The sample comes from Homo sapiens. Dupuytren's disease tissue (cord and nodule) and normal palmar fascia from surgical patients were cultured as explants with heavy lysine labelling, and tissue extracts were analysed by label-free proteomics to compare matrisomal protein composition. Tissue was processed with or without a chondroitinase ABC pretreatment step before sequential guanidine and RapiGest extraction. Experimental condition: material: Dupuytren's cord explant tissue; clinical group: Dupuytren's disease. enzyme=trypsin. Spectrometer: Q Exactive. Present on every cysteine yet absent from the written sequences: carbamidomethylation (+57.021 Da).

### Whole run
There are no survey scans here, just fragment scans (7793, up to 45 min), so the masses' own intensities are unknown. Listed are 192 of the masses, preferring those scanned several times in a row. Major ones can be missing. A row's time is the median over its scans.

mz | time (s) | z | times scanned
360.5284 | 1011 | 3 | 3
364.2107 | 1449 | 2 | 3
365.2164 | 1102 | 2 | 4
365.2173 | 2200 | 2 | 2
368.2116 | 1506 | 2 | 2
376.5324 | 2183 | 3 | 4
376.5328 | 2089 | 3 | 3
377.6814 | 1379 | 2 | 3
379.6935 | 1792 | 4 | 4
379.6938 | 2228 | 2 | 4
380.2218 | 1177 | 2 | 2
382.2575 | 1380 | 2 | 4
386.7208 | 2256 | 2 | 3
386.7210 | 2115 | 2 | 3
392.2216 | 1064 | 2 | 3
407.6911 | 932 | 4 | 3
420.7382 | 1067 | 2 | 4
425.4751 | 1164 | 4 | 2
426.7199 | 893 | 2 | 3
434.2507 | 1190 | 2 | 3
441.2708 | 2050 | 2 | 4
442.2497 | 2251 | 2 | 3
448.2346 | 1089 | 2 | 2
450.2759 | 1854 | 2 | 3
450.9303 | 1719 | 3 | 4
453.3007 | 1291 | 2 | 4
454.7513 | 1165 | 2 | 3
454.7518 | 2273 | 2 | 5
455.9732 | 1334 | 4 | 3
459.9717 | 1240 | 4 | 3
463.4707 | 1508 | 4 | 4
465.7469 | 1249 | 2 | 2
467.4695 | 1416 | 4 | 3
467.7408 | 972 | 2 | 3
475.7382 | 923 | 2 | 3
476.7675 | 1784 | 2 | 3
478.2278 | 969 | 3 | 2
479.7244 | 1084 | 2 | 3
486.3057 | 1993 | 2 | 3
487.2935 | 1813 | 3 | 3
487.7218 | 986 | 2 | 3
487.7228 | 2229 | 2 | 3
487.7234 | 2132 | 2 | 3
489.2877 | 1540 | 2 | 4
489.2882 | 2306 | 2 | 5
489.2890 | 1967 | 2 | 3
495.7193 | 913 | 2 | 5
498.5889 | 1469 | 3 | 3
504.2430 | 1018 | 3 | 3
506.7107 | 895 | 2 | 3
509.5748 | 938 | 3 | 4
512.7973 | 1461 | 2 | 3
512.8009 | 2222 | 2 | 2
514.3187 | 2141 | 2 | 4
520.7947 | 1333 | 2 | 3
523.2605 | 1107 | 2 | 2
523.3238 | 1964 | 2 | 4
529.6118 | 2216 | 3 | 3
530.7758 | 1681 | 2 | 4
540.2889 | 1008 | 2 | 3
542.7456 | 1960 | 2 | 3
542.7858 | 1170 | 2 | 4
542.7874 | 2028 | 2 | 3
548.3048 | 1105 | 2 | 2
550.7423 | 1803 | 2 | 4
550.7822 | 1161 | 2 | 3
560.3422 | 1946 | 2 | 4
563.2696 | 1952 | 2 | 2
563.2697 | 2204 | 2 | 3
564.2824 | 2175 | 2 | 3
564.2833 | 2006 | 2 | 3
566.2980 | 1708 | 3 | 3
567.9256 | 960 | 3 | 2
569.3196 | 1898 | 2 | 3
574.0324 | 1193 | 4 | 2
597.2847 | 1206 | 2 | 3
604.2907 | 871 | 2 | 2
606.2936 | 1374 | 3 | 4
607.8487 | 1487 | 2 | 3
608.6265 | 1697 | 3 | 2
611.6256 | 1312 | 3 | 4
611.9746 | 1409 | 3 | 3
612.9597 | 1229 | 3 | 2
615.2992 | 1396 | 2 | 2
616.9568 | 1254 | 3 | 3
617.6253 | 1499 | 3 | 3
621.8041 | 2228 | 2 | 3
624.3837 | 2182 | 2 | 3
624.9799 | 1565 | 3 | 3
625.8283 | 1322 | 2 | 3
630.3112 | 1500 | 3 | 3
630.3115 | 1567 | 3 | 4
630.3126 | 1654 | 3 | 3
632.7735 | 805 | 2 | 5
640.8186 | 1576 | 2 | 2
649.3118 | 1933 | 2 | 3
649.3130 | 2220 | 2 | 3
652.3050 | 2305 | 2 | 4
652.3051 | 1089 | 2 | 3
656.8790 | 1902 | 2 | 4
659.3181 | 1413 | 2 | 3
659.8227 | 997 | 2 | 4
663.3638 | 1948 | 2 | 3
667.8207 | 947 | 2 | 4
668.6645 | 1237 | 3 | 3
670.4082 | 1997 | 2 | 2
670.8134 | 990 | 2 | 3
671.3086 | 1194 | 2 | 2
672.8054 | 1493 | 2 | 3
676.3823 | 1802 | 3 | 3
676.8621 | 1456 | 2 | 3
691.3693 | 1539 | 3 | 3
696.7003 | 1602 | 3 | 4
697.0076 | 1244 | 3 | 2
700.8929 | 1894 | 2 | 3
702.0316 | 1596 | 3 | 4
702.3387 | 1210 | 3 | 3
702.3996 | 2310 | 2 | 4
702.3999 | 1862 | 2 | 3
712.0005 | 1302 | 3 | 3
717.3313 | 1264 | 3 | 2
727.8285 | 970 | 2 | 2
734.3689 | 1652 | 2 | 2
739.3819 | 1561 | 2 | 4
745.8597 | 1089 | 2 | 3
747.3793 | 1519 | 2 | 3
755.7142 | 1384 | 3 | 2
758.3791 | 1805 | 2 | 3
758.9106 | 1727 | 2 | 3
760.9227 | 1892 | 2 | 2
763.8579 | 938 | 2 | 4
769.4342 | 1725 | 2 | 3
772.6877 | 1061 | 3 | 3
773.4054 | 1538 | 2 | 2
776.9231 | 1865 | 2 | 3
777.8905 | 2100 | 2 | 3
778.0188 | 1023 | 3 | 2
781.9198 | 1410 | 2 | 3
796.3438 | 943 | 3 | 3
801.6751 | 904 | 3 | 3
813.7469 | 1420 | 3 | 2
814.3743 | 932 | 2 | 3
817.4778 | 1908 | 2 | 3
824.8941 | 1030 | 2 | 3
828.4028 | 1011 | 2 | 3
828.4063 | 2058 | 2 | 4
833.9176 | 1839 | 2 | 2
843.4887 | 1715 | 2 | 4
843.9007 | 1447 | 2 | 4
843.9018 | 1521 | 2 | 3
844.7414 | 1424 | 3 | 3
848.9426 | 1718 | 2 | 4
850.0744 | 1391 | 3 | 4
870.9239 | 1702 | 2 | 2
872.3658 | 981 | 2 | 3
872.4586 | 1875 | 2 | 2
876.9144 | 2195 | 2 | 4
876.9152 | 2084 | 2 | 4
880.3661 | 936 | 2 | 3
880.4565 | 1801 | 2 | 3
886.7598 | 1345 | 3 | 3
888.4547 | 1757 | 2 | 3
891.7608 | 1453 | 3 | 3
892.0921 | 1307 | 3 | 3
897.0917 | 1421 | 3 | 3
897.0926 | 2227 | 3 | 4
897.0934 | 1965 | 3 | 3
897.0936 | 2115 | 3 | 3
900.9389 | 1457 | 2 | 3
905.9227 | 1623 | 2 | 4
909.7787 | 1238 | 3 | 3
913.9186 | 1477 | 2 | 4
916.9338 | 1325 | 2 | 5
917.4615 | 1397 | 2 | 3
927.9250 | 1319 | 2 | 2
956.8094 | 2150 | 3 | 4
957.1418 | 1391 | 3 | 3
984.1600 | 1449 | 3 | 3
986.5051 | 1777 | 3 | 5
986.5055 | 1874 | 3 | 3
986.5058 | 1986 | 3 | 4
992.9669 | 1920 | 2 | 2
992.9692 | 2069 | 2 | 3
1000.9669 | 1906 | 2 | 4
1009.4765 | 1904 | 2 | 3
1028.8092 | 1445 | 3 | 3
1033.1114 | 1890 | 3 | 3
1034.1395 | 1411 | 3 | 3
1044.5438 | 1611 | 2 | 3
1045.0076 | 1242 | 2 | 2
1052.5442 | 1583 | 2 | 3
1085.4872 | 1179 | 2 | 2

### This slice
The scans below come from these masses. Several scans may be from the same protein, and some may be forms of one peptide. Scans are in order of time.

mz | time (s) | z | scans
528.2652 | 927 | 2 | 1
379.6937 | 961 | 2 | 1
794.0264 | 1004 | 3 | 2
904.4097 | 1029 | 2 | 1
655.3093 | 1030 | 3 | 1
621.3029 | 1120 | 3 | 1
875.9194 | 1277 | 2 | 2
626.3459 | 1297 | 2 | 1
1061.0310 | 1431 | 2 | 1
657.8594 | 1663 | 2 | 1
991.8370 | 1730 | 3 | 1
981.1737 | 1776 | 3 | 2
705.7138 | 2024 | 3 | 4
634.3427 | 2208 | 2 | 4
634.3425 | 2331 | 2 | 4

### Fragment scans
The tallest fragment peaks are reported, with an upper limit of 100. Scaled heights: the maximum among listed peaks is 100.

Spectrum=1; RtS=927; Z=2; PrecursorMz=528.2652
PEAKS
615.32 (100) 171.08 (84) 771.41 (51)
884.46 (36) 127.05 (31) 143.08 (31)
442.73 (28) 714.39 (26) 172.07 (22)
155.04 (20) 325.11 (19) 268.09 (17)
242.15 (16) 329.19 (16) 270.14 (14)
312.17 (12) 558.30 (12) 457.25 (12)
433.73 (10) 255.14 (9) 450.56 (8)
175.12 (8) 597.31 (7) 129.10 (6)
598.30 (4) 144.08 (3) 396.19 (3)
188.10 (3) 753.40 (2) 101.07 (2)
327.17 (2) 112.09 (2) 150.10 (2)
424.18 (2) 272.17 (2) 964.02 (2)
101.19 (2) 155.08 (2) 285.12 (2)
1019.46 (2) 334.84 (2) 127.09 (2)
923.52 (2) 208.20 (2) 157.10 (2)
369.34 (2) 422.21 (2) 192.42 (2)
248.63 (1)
Peak assignments:
mz,ion
175.12,y1
272.17,y2
329.19,y3
457.25,y4
558.30,y5
615.32,y6
714.39,y7
771.41,y8
884.46,y9
442.73,y9^2
172.07,b2
285.12,b3
255.14,y2-17
312.17,y3-17
597.31,y6-18
598.30,y6-17
753.40,y8-18
433.73,y9-18^2
155.04,b2-17
268.09,b3-17
325.11,b4-17
424.18,b5-17
144.08,a2
127.09,internal GP-28
129.10,internal GV-28
143.08,internal P(ox)G-28
155.08,internal GP
157.10,internal GV
171.08,internal P(ox)G
270.14,internal P(ox)GV
327.17,internal P(ox)GVG
101.07,imm(Q)
112.09,imm(R-17)
Proposed sequence: GNP(ox)GVGTQGPR, probability 0.90
From: Collagen alpha-1(XIV) chain (COL14A1, Q05707)

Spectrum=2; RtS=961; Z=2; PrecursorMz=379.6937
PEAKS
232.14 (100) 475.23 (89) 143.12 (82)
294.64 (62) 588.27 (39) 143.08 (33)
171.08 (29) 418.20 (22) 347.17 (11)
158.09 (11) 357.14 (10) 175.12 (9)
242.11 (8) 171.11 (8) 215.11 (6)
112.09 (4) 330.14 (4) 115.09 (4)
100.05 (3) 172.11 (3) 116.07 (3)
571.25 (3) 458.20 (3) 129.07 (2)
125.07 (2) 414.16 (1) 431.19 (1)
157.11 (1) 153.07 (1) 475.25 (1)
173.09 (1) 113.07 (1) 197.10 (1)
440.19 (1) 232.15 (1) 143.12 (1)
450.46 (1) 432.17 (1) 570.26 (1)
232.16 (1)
Peak assignments:
mz,ion
175.12,y1
232.14,y2
347.17,y3
418.20,y4
475.23,y5
588.27,y6
294.64,y6^2
171.11,b2
157.11,y1-18
158.09,y1-17
215.11,y2-17
330.14,y3-17
458.20,y5-17
570.26,y6-18
571.25,y6-17
143.12,a2
129.07,internal GA
143.08,internal P(ox)G-28
171.08,internal P(ox)G
242.11,internal P(ox)GA
357.14,internal P(ox)GAD
414.16,internal P(ox)GADG
112.09,imm(R-17)
Proposed sequence: GLP(ox)GADGR, probability 0.90
From: Collagen alpha-2(I) chain (COL1A2, P08123)

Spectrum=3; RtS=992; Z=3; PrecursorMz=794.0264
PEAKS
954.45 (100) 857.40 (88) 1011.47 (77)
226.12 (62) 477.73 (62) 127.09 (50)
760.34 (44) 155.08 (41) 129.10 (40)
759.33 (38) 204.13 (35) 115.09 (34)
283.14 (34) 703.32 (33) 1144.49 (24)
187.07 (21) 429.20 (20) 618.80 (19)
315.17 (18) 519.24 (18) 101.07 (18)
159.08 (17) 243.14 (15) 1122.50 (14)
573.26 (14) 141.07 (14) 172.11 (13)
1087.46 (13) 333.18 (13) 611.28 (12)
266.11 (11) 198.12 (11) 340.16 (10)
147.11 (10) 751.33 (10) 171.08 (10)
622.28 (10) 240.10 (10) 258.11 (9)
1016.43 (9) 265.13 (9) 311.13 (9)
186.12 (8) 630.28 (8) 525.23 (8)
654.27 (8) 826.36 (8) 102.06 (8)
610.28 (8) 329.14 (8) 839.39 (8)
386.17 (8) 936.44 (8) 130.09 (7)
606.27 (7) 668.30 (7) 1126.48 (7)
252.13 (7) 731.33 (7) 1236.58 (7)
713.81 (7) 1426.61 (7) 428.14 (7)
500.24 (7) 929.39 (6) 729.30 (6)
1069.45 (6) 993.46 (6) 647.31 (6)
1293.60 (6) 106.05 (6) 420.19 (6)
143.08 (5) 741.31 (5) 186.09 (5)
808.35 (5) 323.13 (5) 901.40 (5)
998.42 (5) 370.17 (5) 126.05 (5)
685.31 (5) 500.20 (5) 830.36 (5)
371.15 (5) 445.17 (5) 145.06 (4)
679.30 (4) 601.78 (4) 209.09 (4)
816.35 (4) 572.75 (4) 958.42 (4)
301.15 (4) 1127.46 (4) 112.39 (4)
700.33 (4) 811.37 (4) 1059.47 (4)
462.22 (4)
Peak assignments:
mz,ion
147.11,y1
204.13,y2
333.18,y3
462.22,y4
519.24,y5
606.27,y6
703.32,y7
760.34,y8
857.40,y9
429.20,y9^2
954.45,y10
477.73,y10^2
1011.47,y11
1236.58,y13
618.80,y13^2
1293.60,y14
647.31,y14^2
811.37,y18^2
187.07,b2
445.17,b5
573.26,b6
630.28,b7
759.33,b8
929.39,b10
1016.43,b11
1087.46,b12
1144.49,b13
572.75,b13^2
1426.61,b16
713.81,b16^2
129.10,y1-18
130.09,y1-17
186.12,y2-18
315.17,y3-18
936.44,y10-18
993.46,y11-18
1122.50,y12-17
610.28,y13-17^2
428.14,b5-17
741.31,b8-18
998.42,b11-18
500.20,b11-17^2
1069.45,b12-18
1126.48,b13-18
1127.46,b13-17
159.08,a2
731.33,a8
901.40,a10
1059.47,a12
127.09,internal GP-28
143.08,internal P(ox)G-28
145.06,internal SG
155.08,internal GP
171.08,internal P(ox)G
186.09,internal QG
198.12,internal PQ-28
226.12,internal PQ
240.10,internal P(ox)GS-18
243.14,internal NK
252.13,internal GPP
258.11,internal P(ox)GS
283.14,internal GPQ
329.14,internal P(ox)GSA
340.16,internal GPQG
371.15,internal PSGE
386.17,internal P(ox)GSAG
525.23,internal PGPSGE
101.07,imm(Q)
102.06,imm(E)
Proposed sequence: GESGNKGEP(ox)GSAGPQGPPGPSGEEGK, probability 0.75
From: Collagen alpha-2(I) chain (COL1A2, P08123), if the peptide is right

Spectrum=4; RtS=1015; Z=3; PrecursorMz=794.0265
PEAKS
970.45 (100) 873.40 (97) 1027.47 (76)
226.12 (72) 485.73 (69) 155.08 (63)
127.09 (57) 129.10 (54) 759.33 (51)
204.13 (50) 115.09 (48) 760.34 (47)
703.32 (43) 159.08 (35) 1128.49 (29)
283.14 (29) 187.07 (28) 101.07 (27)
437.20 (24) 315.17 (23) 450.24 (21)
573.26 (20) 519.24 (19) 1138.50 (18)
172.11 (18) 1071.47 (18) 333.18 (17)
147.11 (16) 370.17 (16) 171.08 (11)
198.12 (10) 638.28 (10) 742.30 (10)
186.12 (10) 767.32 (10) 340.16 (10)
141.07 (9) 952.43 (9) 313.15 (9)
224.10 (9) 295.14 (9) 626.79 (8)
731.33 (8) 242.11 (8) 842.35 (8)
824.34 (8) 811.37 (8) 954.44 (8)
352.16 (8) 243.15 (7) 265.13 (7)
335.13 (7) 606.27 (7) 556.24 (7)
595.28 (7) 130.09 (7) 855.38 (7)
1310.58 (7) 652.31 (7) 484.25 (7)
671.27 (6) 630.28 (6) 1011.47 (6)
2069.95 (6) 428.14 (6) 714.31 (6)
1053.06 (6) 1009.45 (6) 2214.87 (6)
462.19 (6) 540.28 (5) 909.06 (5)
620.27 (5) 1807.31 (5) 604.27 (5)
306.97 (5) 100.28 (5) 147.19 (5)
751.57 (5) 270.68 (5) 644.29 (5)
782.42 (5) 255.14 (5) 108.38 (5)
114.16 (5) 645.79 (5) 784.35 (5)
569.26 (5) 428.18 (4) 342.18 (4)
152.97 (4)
Peak assignments:
mz,ion
147.11,y1
204.13,y2
333.18,y3
519.24,y5
606.27,y6
703.32,y7
352.16,y7^2
760.34,y8
873.40,y9
437.20,y9^2
970.45,y10
485.73,y10^2
1027.47,y11
626.79,y13^2
811.37,y18^2
187.07,b2
573.26,b6
630.28,b7
759.33,b8
1071.47,b12
1128.49,b13
129.10,y1-18
130.09,y1-17
186.12,y2-18
315.17,y3-18
855.38,y9-18
952.43,y10-18
1009.45,y11-18
1138.50,y12-17
569.26,y12-18^2
428.14,b5-17
556.24,b6-17
742.30,b8-17
604.27,b14-18^2
159.08,a2
731.33,a8
127.09,internal PG-28
155.08,internal PG
171.08,internal P(ox)G
198.12,internal PQ-28
224.10,internal PGS-18
226.12,internal PQ
242.11,internal PGS
243.15,internal NK
283.14,internal GPQ
313.15,internal PGSA
340.16,internal GPQG
370.17,internal PGSAG
101.07,imm(Q)
Proposed sequence: GESGNKGEPGSAGPQGPP(ox)GPSGEEGK, probability 0.90
From: Collagen alpha-2(I) chain (COL1A2, P08123)

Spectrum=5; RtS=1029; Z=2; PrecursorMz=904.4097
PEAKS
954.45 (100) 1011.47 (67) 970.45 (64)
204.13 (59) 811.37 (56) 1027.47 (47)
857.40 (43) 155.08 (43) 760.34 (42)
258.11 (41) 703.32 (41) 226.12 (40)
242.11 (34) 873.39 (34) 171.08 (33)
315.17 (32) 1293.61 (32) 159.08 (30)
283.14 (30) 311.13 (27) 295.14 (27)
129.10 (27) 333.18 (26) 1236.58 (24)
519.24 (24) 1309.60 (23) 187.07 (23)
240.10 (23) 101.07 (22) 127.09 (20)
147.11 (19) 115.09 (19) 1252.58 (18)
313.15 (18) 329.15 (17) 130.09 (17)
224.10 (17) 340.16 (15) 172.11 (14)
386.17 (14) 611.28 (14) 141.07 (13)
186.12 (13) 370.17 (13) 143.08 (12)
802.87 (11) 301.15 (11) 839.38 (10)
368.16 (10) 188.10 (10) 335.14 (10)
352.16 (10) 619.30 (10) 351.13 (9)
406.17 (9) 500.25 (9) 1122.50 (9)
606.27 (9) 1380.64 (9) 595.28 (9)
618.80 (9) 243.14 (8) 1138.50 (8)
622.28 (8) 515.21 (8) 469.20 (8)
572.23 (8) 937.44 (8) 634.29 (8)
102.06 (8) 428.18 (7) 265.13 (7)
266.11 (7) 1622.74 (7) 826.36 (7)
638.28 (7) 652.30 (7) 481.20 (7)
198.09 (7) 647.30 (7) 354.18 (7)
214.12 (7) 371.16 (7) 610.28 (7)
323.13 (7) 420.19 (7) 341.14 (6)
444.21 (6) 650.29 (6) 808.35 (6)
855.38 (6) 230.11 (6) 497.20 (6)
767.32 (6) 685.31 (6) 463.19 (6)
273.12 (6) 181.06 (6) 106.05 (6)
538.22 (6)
Peak assignments: no assignments
Proposed sequence: none found

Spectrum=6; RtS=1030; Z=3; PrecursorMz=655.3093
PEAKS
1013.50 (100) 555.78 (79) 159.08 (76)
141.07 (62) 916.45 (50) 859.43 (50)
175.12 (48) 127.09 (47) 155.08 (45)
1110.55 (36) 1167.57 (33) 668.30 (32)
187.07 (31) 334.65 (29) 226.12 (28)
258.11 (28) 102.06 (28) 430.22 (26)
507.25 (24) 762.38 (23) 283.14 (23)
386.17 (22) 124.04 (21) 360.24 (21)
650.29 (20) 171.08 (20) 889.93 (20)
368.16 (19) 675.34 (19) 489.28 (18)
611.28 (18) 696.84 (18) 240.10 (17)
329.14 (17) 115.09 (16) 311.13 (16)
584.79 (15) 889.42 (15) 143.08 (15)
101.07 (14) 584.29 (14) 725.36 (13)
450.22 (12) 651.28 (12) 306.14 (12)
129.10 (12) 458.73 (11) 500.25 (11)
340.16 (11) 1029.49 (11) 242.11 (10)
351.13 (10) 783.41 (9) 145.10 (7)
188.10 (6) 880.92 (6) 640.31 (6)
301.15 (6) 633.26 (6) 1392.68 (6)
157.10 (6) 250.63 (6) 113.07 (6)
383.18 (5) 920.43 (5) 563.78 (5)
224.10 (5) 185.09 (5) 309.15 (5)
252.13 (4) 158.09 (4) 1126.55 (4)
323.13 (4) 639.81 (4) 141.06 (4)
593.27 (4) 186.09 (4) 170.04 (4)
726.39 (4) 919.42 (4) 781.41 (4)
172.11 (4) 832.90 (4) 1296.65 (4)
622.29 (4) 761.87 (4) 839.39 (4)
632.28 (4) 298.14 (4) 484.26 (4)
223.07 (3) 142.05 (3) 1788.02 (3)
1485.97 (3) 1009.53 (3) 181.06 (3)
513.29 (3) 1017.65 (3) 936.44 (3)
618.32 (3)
Peak assignments:
mz,ion
175.12,y1
360.24,y3
489.28,y4
618.32,y5
675.34,y6
762.38,y7
859.43,y8
430.22,y8^2
916.45,y9
458.73,y9^2
1013.50,y10
507.25,y10^2
1110.55,y11
555.78,y11^2
1167.57,y12
584.29,y12^2
1392.68,y14
696.84,y14^2
725.36,y15^2
832.90,y18^2
889.42,y19^2
187.07,b2
158.09,y1-17
172.11,y3-17^2
301.15,y5-17^2
639.81,y13-17^2
880.92,y19-17^2
159.08,a2
127.09,internal GP-28
143.08,internal P(ox)G-28
155.08,internal GP
157.10,internal PS-28
171.08,internal P(ox)G
185.09,internal PS
186.09,internal QG
224.10,internal GPS-18
226.12,internal PQ
240.10,internal P(ox)GS-18
242.11,internal GPS
252.13,internal GPP
258.11,internal P(ox)GS
283.14,internal GPQ
309.15,internal GPPG
329.14,internal P(ox)GSA
340.16,internal GPQG
386.17,internal P(ox)GSAG
101.07,imm(Q)
102.06,imm(E)
584.79,y12^2+i
640.31,y13-17^2+i
889.93,y19^2+i
Proposed sequence: GEP(ox)GSAGPQGPPGPSGEEGKR, probability 0.85
From: Collagen alpha-2(I) chain (COL1A2, P08123)

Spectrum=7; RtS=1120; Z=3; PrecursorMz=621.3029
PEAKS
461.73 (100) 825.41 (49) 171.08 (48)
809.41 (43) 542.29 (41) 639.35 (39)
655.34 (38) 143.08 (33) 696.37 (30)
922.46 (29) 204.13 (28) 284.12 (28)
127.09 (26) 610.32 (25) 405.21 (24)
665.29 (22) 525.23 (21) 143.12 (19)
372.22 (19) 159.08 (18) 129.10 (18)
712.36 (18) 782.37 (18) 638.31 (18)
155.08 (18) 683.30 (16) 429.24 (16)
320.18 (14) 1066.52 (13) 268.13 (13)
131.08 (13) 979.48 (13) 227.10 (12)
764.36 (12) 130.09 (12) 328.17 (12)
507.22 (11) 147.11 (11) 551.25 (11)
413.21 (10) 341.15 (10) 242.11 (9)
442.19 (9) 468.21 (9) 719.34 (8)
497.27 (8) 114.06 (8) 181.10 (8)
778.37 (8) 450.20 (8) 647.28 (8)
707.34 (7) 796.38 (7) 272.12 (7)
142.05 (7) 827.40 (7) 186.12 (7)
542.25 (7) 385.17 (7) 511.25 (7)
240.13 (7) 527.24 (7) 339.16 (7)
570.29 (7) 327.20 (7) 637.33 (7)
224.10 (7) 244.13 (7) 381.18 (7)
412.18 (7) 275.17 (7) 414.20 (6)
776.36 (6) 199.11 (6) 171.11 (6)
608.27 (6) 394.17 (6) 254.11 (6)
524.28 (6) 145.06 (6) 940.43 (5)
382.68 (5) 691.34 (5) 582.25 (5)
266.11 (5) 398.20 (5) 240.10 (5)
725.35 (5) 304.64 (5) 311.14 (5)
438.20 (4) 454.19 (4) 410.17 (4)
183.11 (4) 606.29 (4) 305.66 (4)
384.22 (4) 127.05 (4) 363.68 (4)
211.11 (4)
Peak assignments:
mz,ion
147.11,y1
204.13,y2
275.17,y3
372.22,y4
429.24,y5
542.29,y6
655.34,y7
328.17,y7^2
712.36,y8
825.41,y9
413.21,y9^2
922.46,y10
461.73,y10^2
979.48,y11
1066.52,y12
159.08,b2
272.12,b3
385.17,b4
442.19,b5
683.30,b8
796.38,b9
940.43,b11
129.10,y1-18
130.09,y1-17
186.12,y2-18
638.31,y7-17
254.11,b3-18
608.27,b7-18
665.29,b8-18
778.37,b9-18
131.08,a2
244.13,a3
414.20,a5
127.05,internal SG-18
127.09,internal GP-28
143.08,internal GP(ox)-28
143.12,internal GI-28
145.06,internal SG
155.08,internal GP
171.08,internal GP(ox)
171.11,internal GI
183.11,internal PP(ox)-28
199.11,internal P(ox)P(ox)-28
211.11,internal PP(ox)
224.10,internal GPS-18
227.10,internal P(ox)P(ox)
242.11,internal GPS
268.13,internal P(ox)GP
284.12,internal GP(ox)P(ox)
339.16,internal P(ox)GPA
341.15,internal GP(ox)P(ox)G
381.18,internal P(ox)P(ox)GP
412.18,internal P(ox)GPSG
454.19,internal P(ox)GP(ox)P(ox)G
468.21,internal P(ox)P(ox)GPS
525.23,internal P(ox)P(ox)GPSG
551.25,internal PP(ox)GP(ox)P(ox)G
Proposed sequence: TGP(ox)P(ox)GPSGISGPP(ox)GP(ox)P(ox)GPAGK, probability 0.50; TGP(ox)P(ox)GPSGISGP(ox)P(ox)GPP(ox)GPAGK, probability 0.15; TGP(ox)P(ox)GPSGISGP(ox)PGP(ox)P(ox)GPAGK, probability 0.10
From: Collagen alpha-2(I) chain (COL1A2, P08123), if the peptide is right

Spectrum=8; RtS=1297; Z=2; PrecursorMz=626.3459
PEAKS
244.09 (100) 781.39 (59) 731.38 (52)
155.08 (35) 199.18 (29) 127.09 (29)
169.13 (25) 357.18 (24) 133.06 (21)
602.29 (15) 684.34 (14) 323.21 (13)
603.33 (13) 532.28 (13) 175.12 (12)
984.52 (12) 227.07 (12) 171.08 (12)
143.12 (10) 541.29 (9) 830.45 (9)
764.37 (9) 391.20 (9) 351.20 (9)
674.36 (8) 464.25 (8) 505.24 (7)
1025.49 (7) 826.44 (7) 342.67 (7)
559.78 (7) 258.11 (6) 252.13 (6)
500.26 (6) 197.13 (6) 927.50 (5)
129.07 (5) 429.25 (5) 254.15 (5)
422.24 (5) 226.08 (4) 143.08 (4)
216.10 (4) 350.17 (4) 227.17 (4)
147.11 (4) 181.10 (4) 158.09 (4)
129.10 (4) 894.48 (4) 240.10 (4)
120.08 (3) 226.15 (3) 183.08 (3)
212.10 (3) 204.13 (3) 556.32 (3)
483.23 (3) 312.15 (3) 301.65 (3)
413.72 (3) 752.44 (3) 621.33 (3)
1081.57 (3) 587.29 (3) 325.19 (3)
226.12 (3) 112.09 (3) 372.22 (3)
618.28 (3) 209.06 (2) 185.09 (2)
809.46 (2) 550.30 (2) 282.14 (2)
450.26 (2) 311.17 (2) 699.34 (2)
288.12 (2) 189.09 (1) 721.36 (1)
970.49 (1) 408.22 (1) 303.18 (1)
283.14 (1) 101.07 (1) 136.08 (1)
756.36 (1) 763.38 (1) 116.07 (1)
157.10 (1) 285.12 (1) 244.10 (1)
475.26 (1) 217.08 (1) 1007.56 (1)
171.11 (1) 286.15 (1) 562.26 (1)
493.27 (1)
Peak assignments:
mz,ion
175.12,y1
303.18,y3
475.26,y5
532.28,y6
603.33,y7
674.36,y8
731.38,y9
830.45,y10
927.50,y11
464.25,y11^2
984.52,y12
1081.57,y13
541.29,y13^2
171.11,b2
325.19,b4
422.24,b5
158.09,y1-17
286.15,y3-17
143.12,a2
252.13,internal PGP
254.15,internal GPV
311.17,internal GPVG
351.20,internal PGPV
408.22,internal PGPVG
112.09,imm(R-17)
Proposed sequence: GIPGPVGAAGATGAR, probability 0.99
From: Collagen alpha-2(I) chain (COL1A2, P08123)
Apparently also in the isolation window: DQLLPPSPNNR/2 at m/z 625.83, with b2 244.09, b3 357.18, y4 500.26, y5 587.29, y6 684.34, y7 781.39, y8 894.48, y9 1007.56

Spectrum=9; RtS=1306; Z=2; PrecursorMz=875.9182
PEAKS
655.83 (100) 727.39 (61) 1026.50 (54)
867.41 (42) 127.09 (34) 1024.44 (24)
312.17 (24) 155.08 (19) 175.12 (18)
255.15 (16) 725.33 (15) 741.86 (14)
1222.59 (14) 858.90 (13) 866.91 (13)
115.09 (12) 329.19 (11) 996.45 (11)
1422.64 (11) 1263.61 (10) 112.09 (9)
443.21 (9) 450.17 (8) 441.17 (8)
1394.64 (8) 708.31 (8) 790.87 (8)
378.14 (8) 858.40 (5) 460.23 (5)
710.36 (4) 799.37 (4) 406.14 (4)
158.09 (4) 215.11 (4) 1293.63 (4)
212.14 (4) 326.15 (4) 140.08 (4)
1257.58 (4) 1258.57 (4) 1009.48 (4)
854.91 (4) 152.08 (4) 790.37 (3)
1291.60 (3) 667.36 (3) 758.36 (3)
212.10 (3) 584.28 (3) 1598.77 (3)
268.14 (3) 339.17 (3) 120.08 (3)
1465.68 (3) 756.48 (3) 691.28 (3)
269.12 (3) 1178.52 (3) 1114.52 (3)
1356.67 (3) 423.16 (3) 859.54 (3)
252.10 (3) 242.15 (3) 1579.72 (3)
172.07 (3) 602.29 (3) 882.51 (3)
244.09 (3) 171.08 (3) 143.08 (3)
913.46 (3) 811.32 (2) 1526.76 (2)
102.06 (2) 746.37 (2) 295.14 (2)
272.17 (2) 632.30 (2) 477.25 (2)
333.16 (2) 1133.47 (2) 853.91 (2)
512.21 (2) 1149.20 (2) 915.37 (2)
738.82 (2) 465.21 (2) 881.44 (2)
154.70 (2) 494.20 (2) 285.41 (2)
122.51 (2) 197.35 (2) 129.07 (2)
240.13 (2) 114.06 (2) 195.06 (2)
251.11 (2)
Peak assignments:
mz,ion
175.12,y1
272.17,y2
329.19,y3
460.23,y4
727.39,y7
913.46,y9
1026.50,y10
655.83,y13^2
741.86,y15^2
155.08,b2
269.12,b3
326.15,b4
441.17,b5
512.21,b6
725.33,b8
1024.44,b11
1178.52,b13
1291.60,b14
1422.64,b15
158.09,y1-17
255.15,y2-17
312.17,y3-17
443.21,y4-17
710.36,y7-17
1009.48,y10-17
1222.59,y12-17
1293.63,y13-17
1465.68,y15-17
1579.72,y16-17
790.37,y16-17^2
251.11,b3-18
252.10,b3-17
423.16,b5-18
494.20,b6-18
708.31,b8-17
127.09,a2
996.45,a11
1263.61,a14
1394.64,a15
866.91,precursor-18^2
867.41,precursor-17^2
129.07,internal AG
143.08,internal P(ox)G-28
171.08,internal P(ox)G
172.07,internal NG
212.10,internal PN
244.09,internal GDA
102.06,imm(E)
112.09,imm(R-17)
Proposed sequence: GPNGDAGRP(ox)GEPGLMGPR, probability 0.99
From: Collagen alpha-2(I) chain (COL1A2, P08123)

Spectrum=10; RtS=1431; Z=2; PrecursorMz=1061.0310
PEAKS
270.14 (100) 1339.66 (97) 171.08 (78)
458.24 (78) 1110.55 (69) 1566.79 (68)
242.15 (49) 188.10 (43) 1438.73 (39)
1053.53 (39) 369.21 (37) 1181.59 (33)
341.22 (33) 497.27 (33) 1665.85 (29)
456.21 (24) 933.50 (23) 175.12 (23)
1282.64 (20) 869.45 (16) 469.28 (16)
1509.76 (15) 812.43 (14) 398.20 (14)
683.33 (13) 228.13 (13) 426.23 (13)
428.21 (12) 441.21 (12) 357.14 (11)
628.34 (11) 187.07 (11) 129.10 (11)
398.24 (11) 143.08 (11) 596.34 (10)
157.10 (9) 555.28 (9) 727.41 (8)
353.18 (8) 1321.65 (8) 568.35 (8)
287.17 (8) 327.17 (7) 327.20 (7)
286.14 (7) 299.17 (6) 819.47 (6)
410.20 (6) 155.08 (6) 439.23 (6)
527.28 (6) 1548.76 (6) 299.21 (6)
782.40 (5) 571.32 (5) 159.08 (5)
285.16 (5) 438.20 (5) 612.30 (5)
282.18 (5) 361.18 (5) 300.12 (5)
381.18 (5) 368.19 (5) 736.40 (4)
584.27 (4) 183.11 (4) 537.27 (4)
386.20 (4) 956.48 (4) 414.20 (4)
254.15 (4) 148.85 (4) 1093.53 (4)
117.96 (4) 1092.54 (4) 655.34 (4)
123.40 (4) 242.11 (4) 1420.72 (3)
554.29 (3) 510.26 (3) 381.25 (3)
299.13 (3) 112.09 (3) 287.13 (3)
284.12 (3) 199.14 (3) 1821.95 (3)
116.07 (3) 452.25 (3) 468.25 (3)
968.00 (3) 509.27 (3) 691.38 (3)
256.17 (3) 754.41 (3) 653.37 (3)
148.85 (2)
Peak assignments:
mz,ion
175.12,y1
361.18,y3
458.24,y4
571.32,y5
628.34,y6
812.43,y8
869.45,y9
956.48,y10
1053.53,y11
1110.55,y12
1181.59,y13
1282.64,y14
1339.66,y15
1438.73,y16
1509.76,y17
1566.79,y18
1665.85,y19
1821.95,y21
968.00,y22^2
187.07,b2
300.12,b3
357.14,b4
456.21,b5
555.28,b6
612.30,b7
683.33,b8
782.40,b9
287.13,y2-17
441.21,y4-17
554.29,y5-17
1092.54,y12-18
1093.53,y12-17
1321.65,y15-18
1420.72,y16-18
1548.76,y18-18
438.20,b5-18
537.27,b6-18
159.08,a2
428.21,a5
527.28,a6
655.34,a8
754.41,a9
129.10,internal GV-28
143.08,internal P(ox)G-28
155.08,internal GP
157.10,internal GV
171.08,internal P(ox)G
199.14,internal VV
228.13,internal VGA
242.11,internal GPS
256.17,internal GVV
270.14,internal P(ox)GV
284.12,internal PGE
285.16,internal GAVG
299.13,internal GPSG
327.17,internal TAGP
327.20,internal VVGA
369.21,internal P(ox)GVV
426.23,internal P(ox)GVVG
452.25,internal PSGLP
497.27,internal P(ox)GVVGA
509.27,internal PSGLPG
112.09,imm(R-17)
Proposed sequence: GEP(ox)GVVGAVGTAGPSGPSGLPGER, probability 0.90
From: Collagen alpha-2(I) chain (COL1A2, P08123)

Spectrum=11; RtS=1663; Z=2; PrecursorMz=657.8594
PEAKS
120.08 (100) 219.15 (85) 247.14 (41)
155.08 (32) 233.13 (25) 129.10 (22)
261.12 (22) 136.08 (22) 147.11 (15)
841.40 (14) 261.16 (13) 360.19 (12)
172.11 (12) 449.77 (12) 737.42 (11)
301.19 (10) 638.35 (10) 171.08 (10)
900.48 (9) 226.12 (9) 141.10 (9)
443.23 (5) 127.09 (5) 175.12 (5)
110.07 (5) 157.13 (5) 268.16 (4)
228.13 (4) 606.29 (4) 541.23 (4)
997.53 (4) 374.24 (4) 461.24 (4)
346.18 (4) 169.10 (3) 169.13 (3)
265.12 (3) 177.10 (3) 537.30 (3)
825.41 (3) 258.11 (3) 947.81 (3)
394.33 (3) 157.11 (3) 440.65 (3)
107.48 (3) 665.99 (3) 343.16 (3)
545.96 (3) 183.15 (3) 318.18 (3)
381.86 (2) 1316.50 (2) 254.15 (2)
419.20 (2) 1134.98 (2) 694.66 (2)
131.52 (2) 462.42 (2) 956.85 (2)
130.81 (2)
Peak assignments:
mz,ion
147.11,y1
261.16,y2
374.24,y3
537.30,y4
638.35,y5
737.42,y6
900.48,y7
997.53,y8
247.14,b2
318.18,b3
129.10,y1-18
219.15,a2
141.10,internal AP-28
169.10,internal AP
228.13,internal LN
233.13,internal PY-28
261.12,internal PY
265.12,internal TY
268.16,internal VAP
360.19,internal PYV
461.24,internal PYVT
120.08,imm(F)
136.08,imm(Y)
Proposed sequence: FVAPYVTYLNK, probability 0.99
From: Fibronectin type III domain-containing protein 1 (FNDC1, Q4ZHG4)

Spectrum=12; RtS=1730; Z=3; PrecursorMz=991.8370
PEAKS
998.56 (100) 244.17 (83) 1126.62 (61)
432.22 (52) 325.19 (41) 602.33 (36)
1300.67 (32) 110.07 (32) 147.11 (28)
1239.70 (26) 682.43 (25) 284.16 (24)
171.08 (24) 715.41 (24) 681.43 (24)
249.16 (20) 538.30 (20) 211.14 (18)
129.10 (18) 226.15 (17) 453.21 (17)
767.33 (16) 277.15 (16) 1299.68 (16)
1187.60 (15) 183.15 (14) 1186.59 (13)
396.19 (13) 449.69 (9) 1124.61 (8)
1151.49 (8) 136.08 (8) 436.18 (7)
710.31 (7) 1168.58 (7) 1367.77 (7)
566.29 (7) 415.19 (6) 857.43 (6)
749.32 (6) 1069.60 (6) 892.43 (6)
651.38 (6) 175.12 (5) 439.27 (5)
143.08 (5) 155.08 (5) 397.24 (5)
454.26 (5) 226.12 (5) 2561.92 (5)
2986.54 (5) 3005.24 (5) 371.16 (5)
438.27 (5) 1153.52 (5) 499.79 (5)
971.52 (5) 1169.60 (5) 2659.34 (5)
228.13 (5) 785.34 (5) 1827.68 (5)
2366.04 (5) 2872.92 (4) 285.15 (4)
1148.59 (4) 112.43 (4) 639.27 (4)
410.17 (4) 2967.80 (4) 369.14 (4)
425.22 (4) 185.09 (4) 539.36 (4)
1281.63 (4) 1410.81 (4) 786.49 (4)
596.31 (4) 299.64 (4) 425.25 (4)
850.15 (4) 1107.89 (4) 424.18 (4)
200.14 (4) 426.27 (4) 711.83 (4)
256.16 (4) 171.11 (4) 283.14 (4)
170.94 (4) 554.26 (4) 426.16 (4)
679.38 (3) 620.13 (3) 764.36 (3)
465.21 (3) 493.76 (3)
Peak assignments:
mz,ion
175.12,y1
432.22,y4
602.33,y6
715.41,y7
998.56,y10
499.79,y10^2
1069.60,y11
1126.62,y12
1239.70,y13
155.08,b2
785.34,b10
415.19,y4-17
410.17,b5-18
639.27,b8-18
710.31,b9-18
767.33,b10-18
1151.49,b14-18
283.14,internal GPQ
284.16,internal P(ox)GI
371.16,internal PSGE
396.19,internal P(ox)GPQ
397.24,internal P(ox)GIL
453.21,internal P(ox)GPQG
454.26,internal P(ox)GILG
566.29,internal P(ox)GPQGL
Proposed sequence: GPSGEAGTAGP(ox)P(ox)GTP(ox)GPQGLLGAP(ox)GILGLP(ox)GSR, probability 0.20; GPSGEAGTAGPP(ox)GTP(ox)GP(ox)QGLLGAP(ox)GILGLP(ox)GSR, probability 0.20
From: Collagen alpha-2(I) chain (COL1A2, P08123), if the peptide is right

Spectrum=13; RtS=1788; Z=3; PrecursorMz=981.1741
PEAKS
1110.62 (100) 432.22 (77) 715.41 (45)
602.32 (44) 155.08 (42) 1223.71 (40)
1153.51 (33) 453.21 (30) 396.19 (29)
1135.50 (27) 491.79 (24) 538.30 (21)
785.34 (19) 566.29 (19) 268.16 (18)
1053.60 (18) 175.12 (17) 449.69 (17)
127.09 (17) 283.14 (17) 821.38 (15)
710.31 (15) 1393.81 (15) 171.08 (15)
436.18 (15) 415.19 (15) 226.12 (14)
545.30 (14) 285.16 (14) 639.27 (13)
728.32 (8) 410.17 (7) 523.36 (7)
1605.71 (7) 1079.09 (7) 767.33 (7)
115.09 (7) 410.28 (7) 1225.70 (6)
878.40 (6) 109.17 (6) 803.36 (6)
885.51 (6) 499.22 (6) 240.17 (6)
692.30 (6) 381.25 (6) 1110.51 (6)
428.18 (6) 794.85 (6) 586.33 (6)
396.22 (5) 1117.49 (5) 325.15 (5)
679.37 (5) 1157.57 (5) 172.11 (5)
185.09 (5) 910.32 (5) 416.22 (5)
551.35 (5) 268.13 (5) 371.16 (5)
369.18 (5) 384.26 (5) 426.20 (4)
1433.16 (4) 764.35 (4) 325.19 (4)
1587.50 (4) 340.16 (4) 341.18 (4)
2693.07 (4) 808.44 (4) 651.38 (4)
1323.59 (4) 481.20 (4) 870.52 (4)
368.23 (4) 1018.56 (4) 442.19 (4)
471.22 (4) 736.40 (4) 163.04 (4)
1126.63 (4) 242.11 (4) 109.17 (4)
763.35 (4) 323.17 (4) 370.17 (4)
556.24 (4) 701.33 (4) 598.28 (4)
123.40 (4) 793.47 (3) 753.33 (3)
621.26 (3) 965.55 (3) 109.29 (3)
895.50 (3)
Peak assignments:
mz,ion
175.12,y1
432.22,y4
545.30,y5
602.32,y6
715.41,y7
885.51,y9
491.79,y10^2
1053.60,y11
1110.62,y12
1223.71,y13
1393.81,y15
1079.09,y23^2
155.08,b2
242.11,b3
428.18,b5
499.22,b6
556.24,b7
728.32,b9
785.34,b10
1153.51,b14
1323.59,b16
1605.71,b19
415.19,y4-17
965.55,y10-17
410.17,b5-18
481.20,b6-18
639.27,b8-18
710.31,b9-18
767.33,b10-18
1135.50,b14-18
127.09,a2
471.22,a6
171.08,internal P(ox)G
185.09,internal PS
226.12,internal PQ
268.13,internal GPP(ox)
268.16,internal PGI
283.14,internal GPQ
325.15,internal GPP(ox)G
340.16,internal GPQG
341.18,internal GLP(ox)G
369.18,internal PP(ox)GT
371.16,internal PSGE
381.25,internal PGIL
396.19,internal P(ox)GPQ
396.22,internal PQGL
442.19,internal PSGEA
453.21,internal P(ox)GPQG
551.35,internal PGILGL
566.29,internal P(ox)GPQGL
Proposed sequence: GPSGEAGTAGPP(ox)GTP(ox)GPQGLLGAPGILGLP(ox)GSR, probability 0.70; GPSGEAGTAGP(ox)PGTP(ox)GPQGLLGAPGILGLP(ox)GSR, probability 0.05
From: Collagen alpha-2(I) chain (COL1A2, P08123), if the peptide is right

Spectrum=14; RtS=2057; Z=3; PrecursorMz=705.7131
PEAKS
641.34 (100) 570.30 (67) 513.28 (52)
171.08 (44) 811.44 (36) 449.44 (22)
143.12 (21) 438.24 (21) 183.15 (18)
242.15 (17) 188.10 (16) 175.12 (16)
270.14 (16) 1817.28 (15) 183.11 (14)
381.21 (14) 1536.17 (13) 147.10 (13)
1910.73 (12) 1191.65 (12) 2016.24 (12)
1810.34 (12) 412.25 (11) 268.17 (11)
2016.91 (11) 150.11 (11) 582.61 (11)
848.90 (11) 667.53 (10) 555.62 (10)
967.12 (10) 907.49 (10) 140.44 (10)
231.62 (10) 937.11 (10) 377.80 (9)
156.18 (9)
Peak assignments:
mz,ion
175.12,y1
513.28,y5
570.30,y6
641.34,y7
811.44,y9
1191.65,y13
143.12,a2
171.08,internal P(ox)G
242.15,internal GIA
268.17,internal GPL
270.14,internal P(ox)GV
381.21,internal P(ox)GPL
438.24,internal P(ox)GPLG
Proposed sequence: GLP(ox)GVAGAVGEP(ox)GPLGIAGPP(ox)GAR, probability 0.35
From: Collagen alpha-2(I) chain (COL1A2, P08123), if the peptide is right

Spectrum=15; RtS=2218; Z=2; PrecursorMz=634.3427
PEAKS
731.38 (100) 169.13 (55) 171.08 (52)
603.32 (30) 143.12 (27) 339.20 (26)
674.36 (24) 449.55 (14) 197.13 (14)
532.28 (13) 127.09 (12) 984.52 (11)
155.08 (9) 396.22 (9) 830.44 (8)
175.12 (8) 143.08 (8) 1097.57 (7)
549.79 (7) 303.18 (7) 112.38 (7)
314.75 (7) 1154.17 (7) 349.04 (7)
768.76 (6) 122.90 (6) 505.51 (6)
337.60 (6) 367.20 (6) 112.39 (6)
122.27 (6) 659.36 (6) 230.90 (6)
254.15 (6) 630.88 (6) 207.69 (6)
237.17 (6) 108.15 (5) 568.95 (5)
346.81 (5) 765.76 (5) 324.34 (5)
Compared with scan 8, the neutral mass is about 15.99 Da heavier. The peaks in common include scan 8's y1, y3, y6, y7, y8, y9, y10 and y12. Shifted by that mass: that scan's y13 to 1097.57.
Peak assignments:
mz,ion
175.12,y1
303.18,y3
532.28,y6
603.32,y7
674.36,y8
731.38,y9
830.44,y10
984.52,y12
1097.57,y13
143.12,a2
127.09,internal GP-28
143.08,internal AA
155.08,internal GP
169.13,internal PV-28
171.08,internal P(ox)G
197.13,internal PV
254.15,internal GPV
367.20,internal P(ox)GPV
396.22,internal PVGAA
Proposed sequence: GIP(ox)GPVGAAGATGAR, probability 0.75
From: Collagen alpha-2(I) chain (COL1A2, P08123), if the peptide is right

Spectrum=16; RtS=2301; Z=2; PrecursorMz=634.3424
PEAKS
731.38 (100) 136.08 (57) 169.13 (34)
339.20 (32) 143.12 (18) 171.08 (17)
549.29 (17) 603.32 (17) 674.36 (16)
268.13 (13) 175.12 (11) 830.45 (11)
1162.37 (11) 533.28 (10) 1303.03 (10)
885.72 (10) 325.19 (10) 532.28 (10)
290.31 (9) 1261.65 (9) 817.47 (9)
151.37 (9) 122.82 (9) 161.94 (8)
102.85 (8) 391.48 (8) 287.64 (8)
Compared with scan 8, the neutral mass is about 15.99 Da heavier. The peaks in common include that scan's y1, y6, y7, y8, y9 and y10. Shifted by that mass, divided by the ion's charge: that scan's y13^2 to 549.29.
Peak assignments:
mz,ion
175.12,y1
532.28,y6
603.32,y7
674.36,y8
731.38,y9
830.45,y10
549.29,y13^2
143.12,a2
171.08,internal P(ox)G
268.13,internal P(ox)GP
325.19,internal PVGA
Proposed sequence: GIP(ox)GPVGAAGATGAR, probability 0.50; GIPGP(ox)VGAAGATGAR, probability 0.25
From: Collagen alpha-2(I) chain (COL1A2, P08123), if the peptide is right

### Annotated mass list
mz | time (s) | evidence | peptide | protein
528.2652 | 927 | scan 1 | GNP(ox)GVGTQGPR | COL14A1
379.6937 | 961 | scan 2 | GLP(ox)GADGR | COL1A2
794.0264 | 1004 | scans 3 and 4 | GESGNKGEPGSAGPQGPP(ox)GPSGEEGK | COL1A2
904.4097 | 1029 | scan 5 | unknown | -
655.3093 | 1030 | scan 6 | GEP(ox)GSAGPQGPPGPSGEEGKR | COL1A2
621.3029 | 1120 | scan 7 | TGP(ox)P(ox)GPSGISGPP(ox)GP(ox)P(ox)GPAGK (uncertain) | COL1A2, if the peptide is right
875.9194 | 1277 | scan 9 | GPNGDAGRP(ox)GEPGLMGPR | COL1A2
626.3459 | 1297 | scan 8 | GIPGPVGAAGATGAR | COL1A2
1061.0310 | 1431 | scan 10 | GEP(ox)GVVGAVGTAGPSGPSGLPGER | COL1A2
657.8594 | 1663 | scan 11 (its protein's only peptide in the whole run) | FVAPYVTYLNK | FNDC1 (rests on one peptide)
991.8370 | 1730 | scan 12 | GPSGEAGTAGP(ox)P(ox)GTP(ox)GPQGLLGAP(ox)GILGLP(ox)GSR (only a guess) | COL1A2, if the peptide is right
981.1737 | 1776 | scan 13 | GPSGEAGTAGPP(ox)GTP(ox)GPQGLLGAPGILGLP(ox)GSR (uncertain) | COL1A2, if the peptide is right
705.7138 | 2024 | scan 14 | GLP(ox)GVAGAVGEP(ox)GPLGIAGPP(ox)GAR (only a guess) | COL1A2, if the peptide is right
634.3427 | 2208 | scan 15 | GIP(ox)GPVGAAGATGAR (uncertain) | COL1A2, if the peptide is right
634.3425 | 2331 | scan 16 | GIP(ox)GPVGAAGATGAR (uncertain) | COL1A2, if the peptide is right

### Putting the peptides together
- Scans 2, 4, 6, 8, 9 and 10: 6 peptides of Collagen alpha-2(I) chain (COL1A2, P08123). These scans cover residues 328-342, 355-381, 406-413, 433-450 and 622-645 of its 1366 residues. Scans 3, 7, 12, 13, 14, 15 and 16 may belong here too.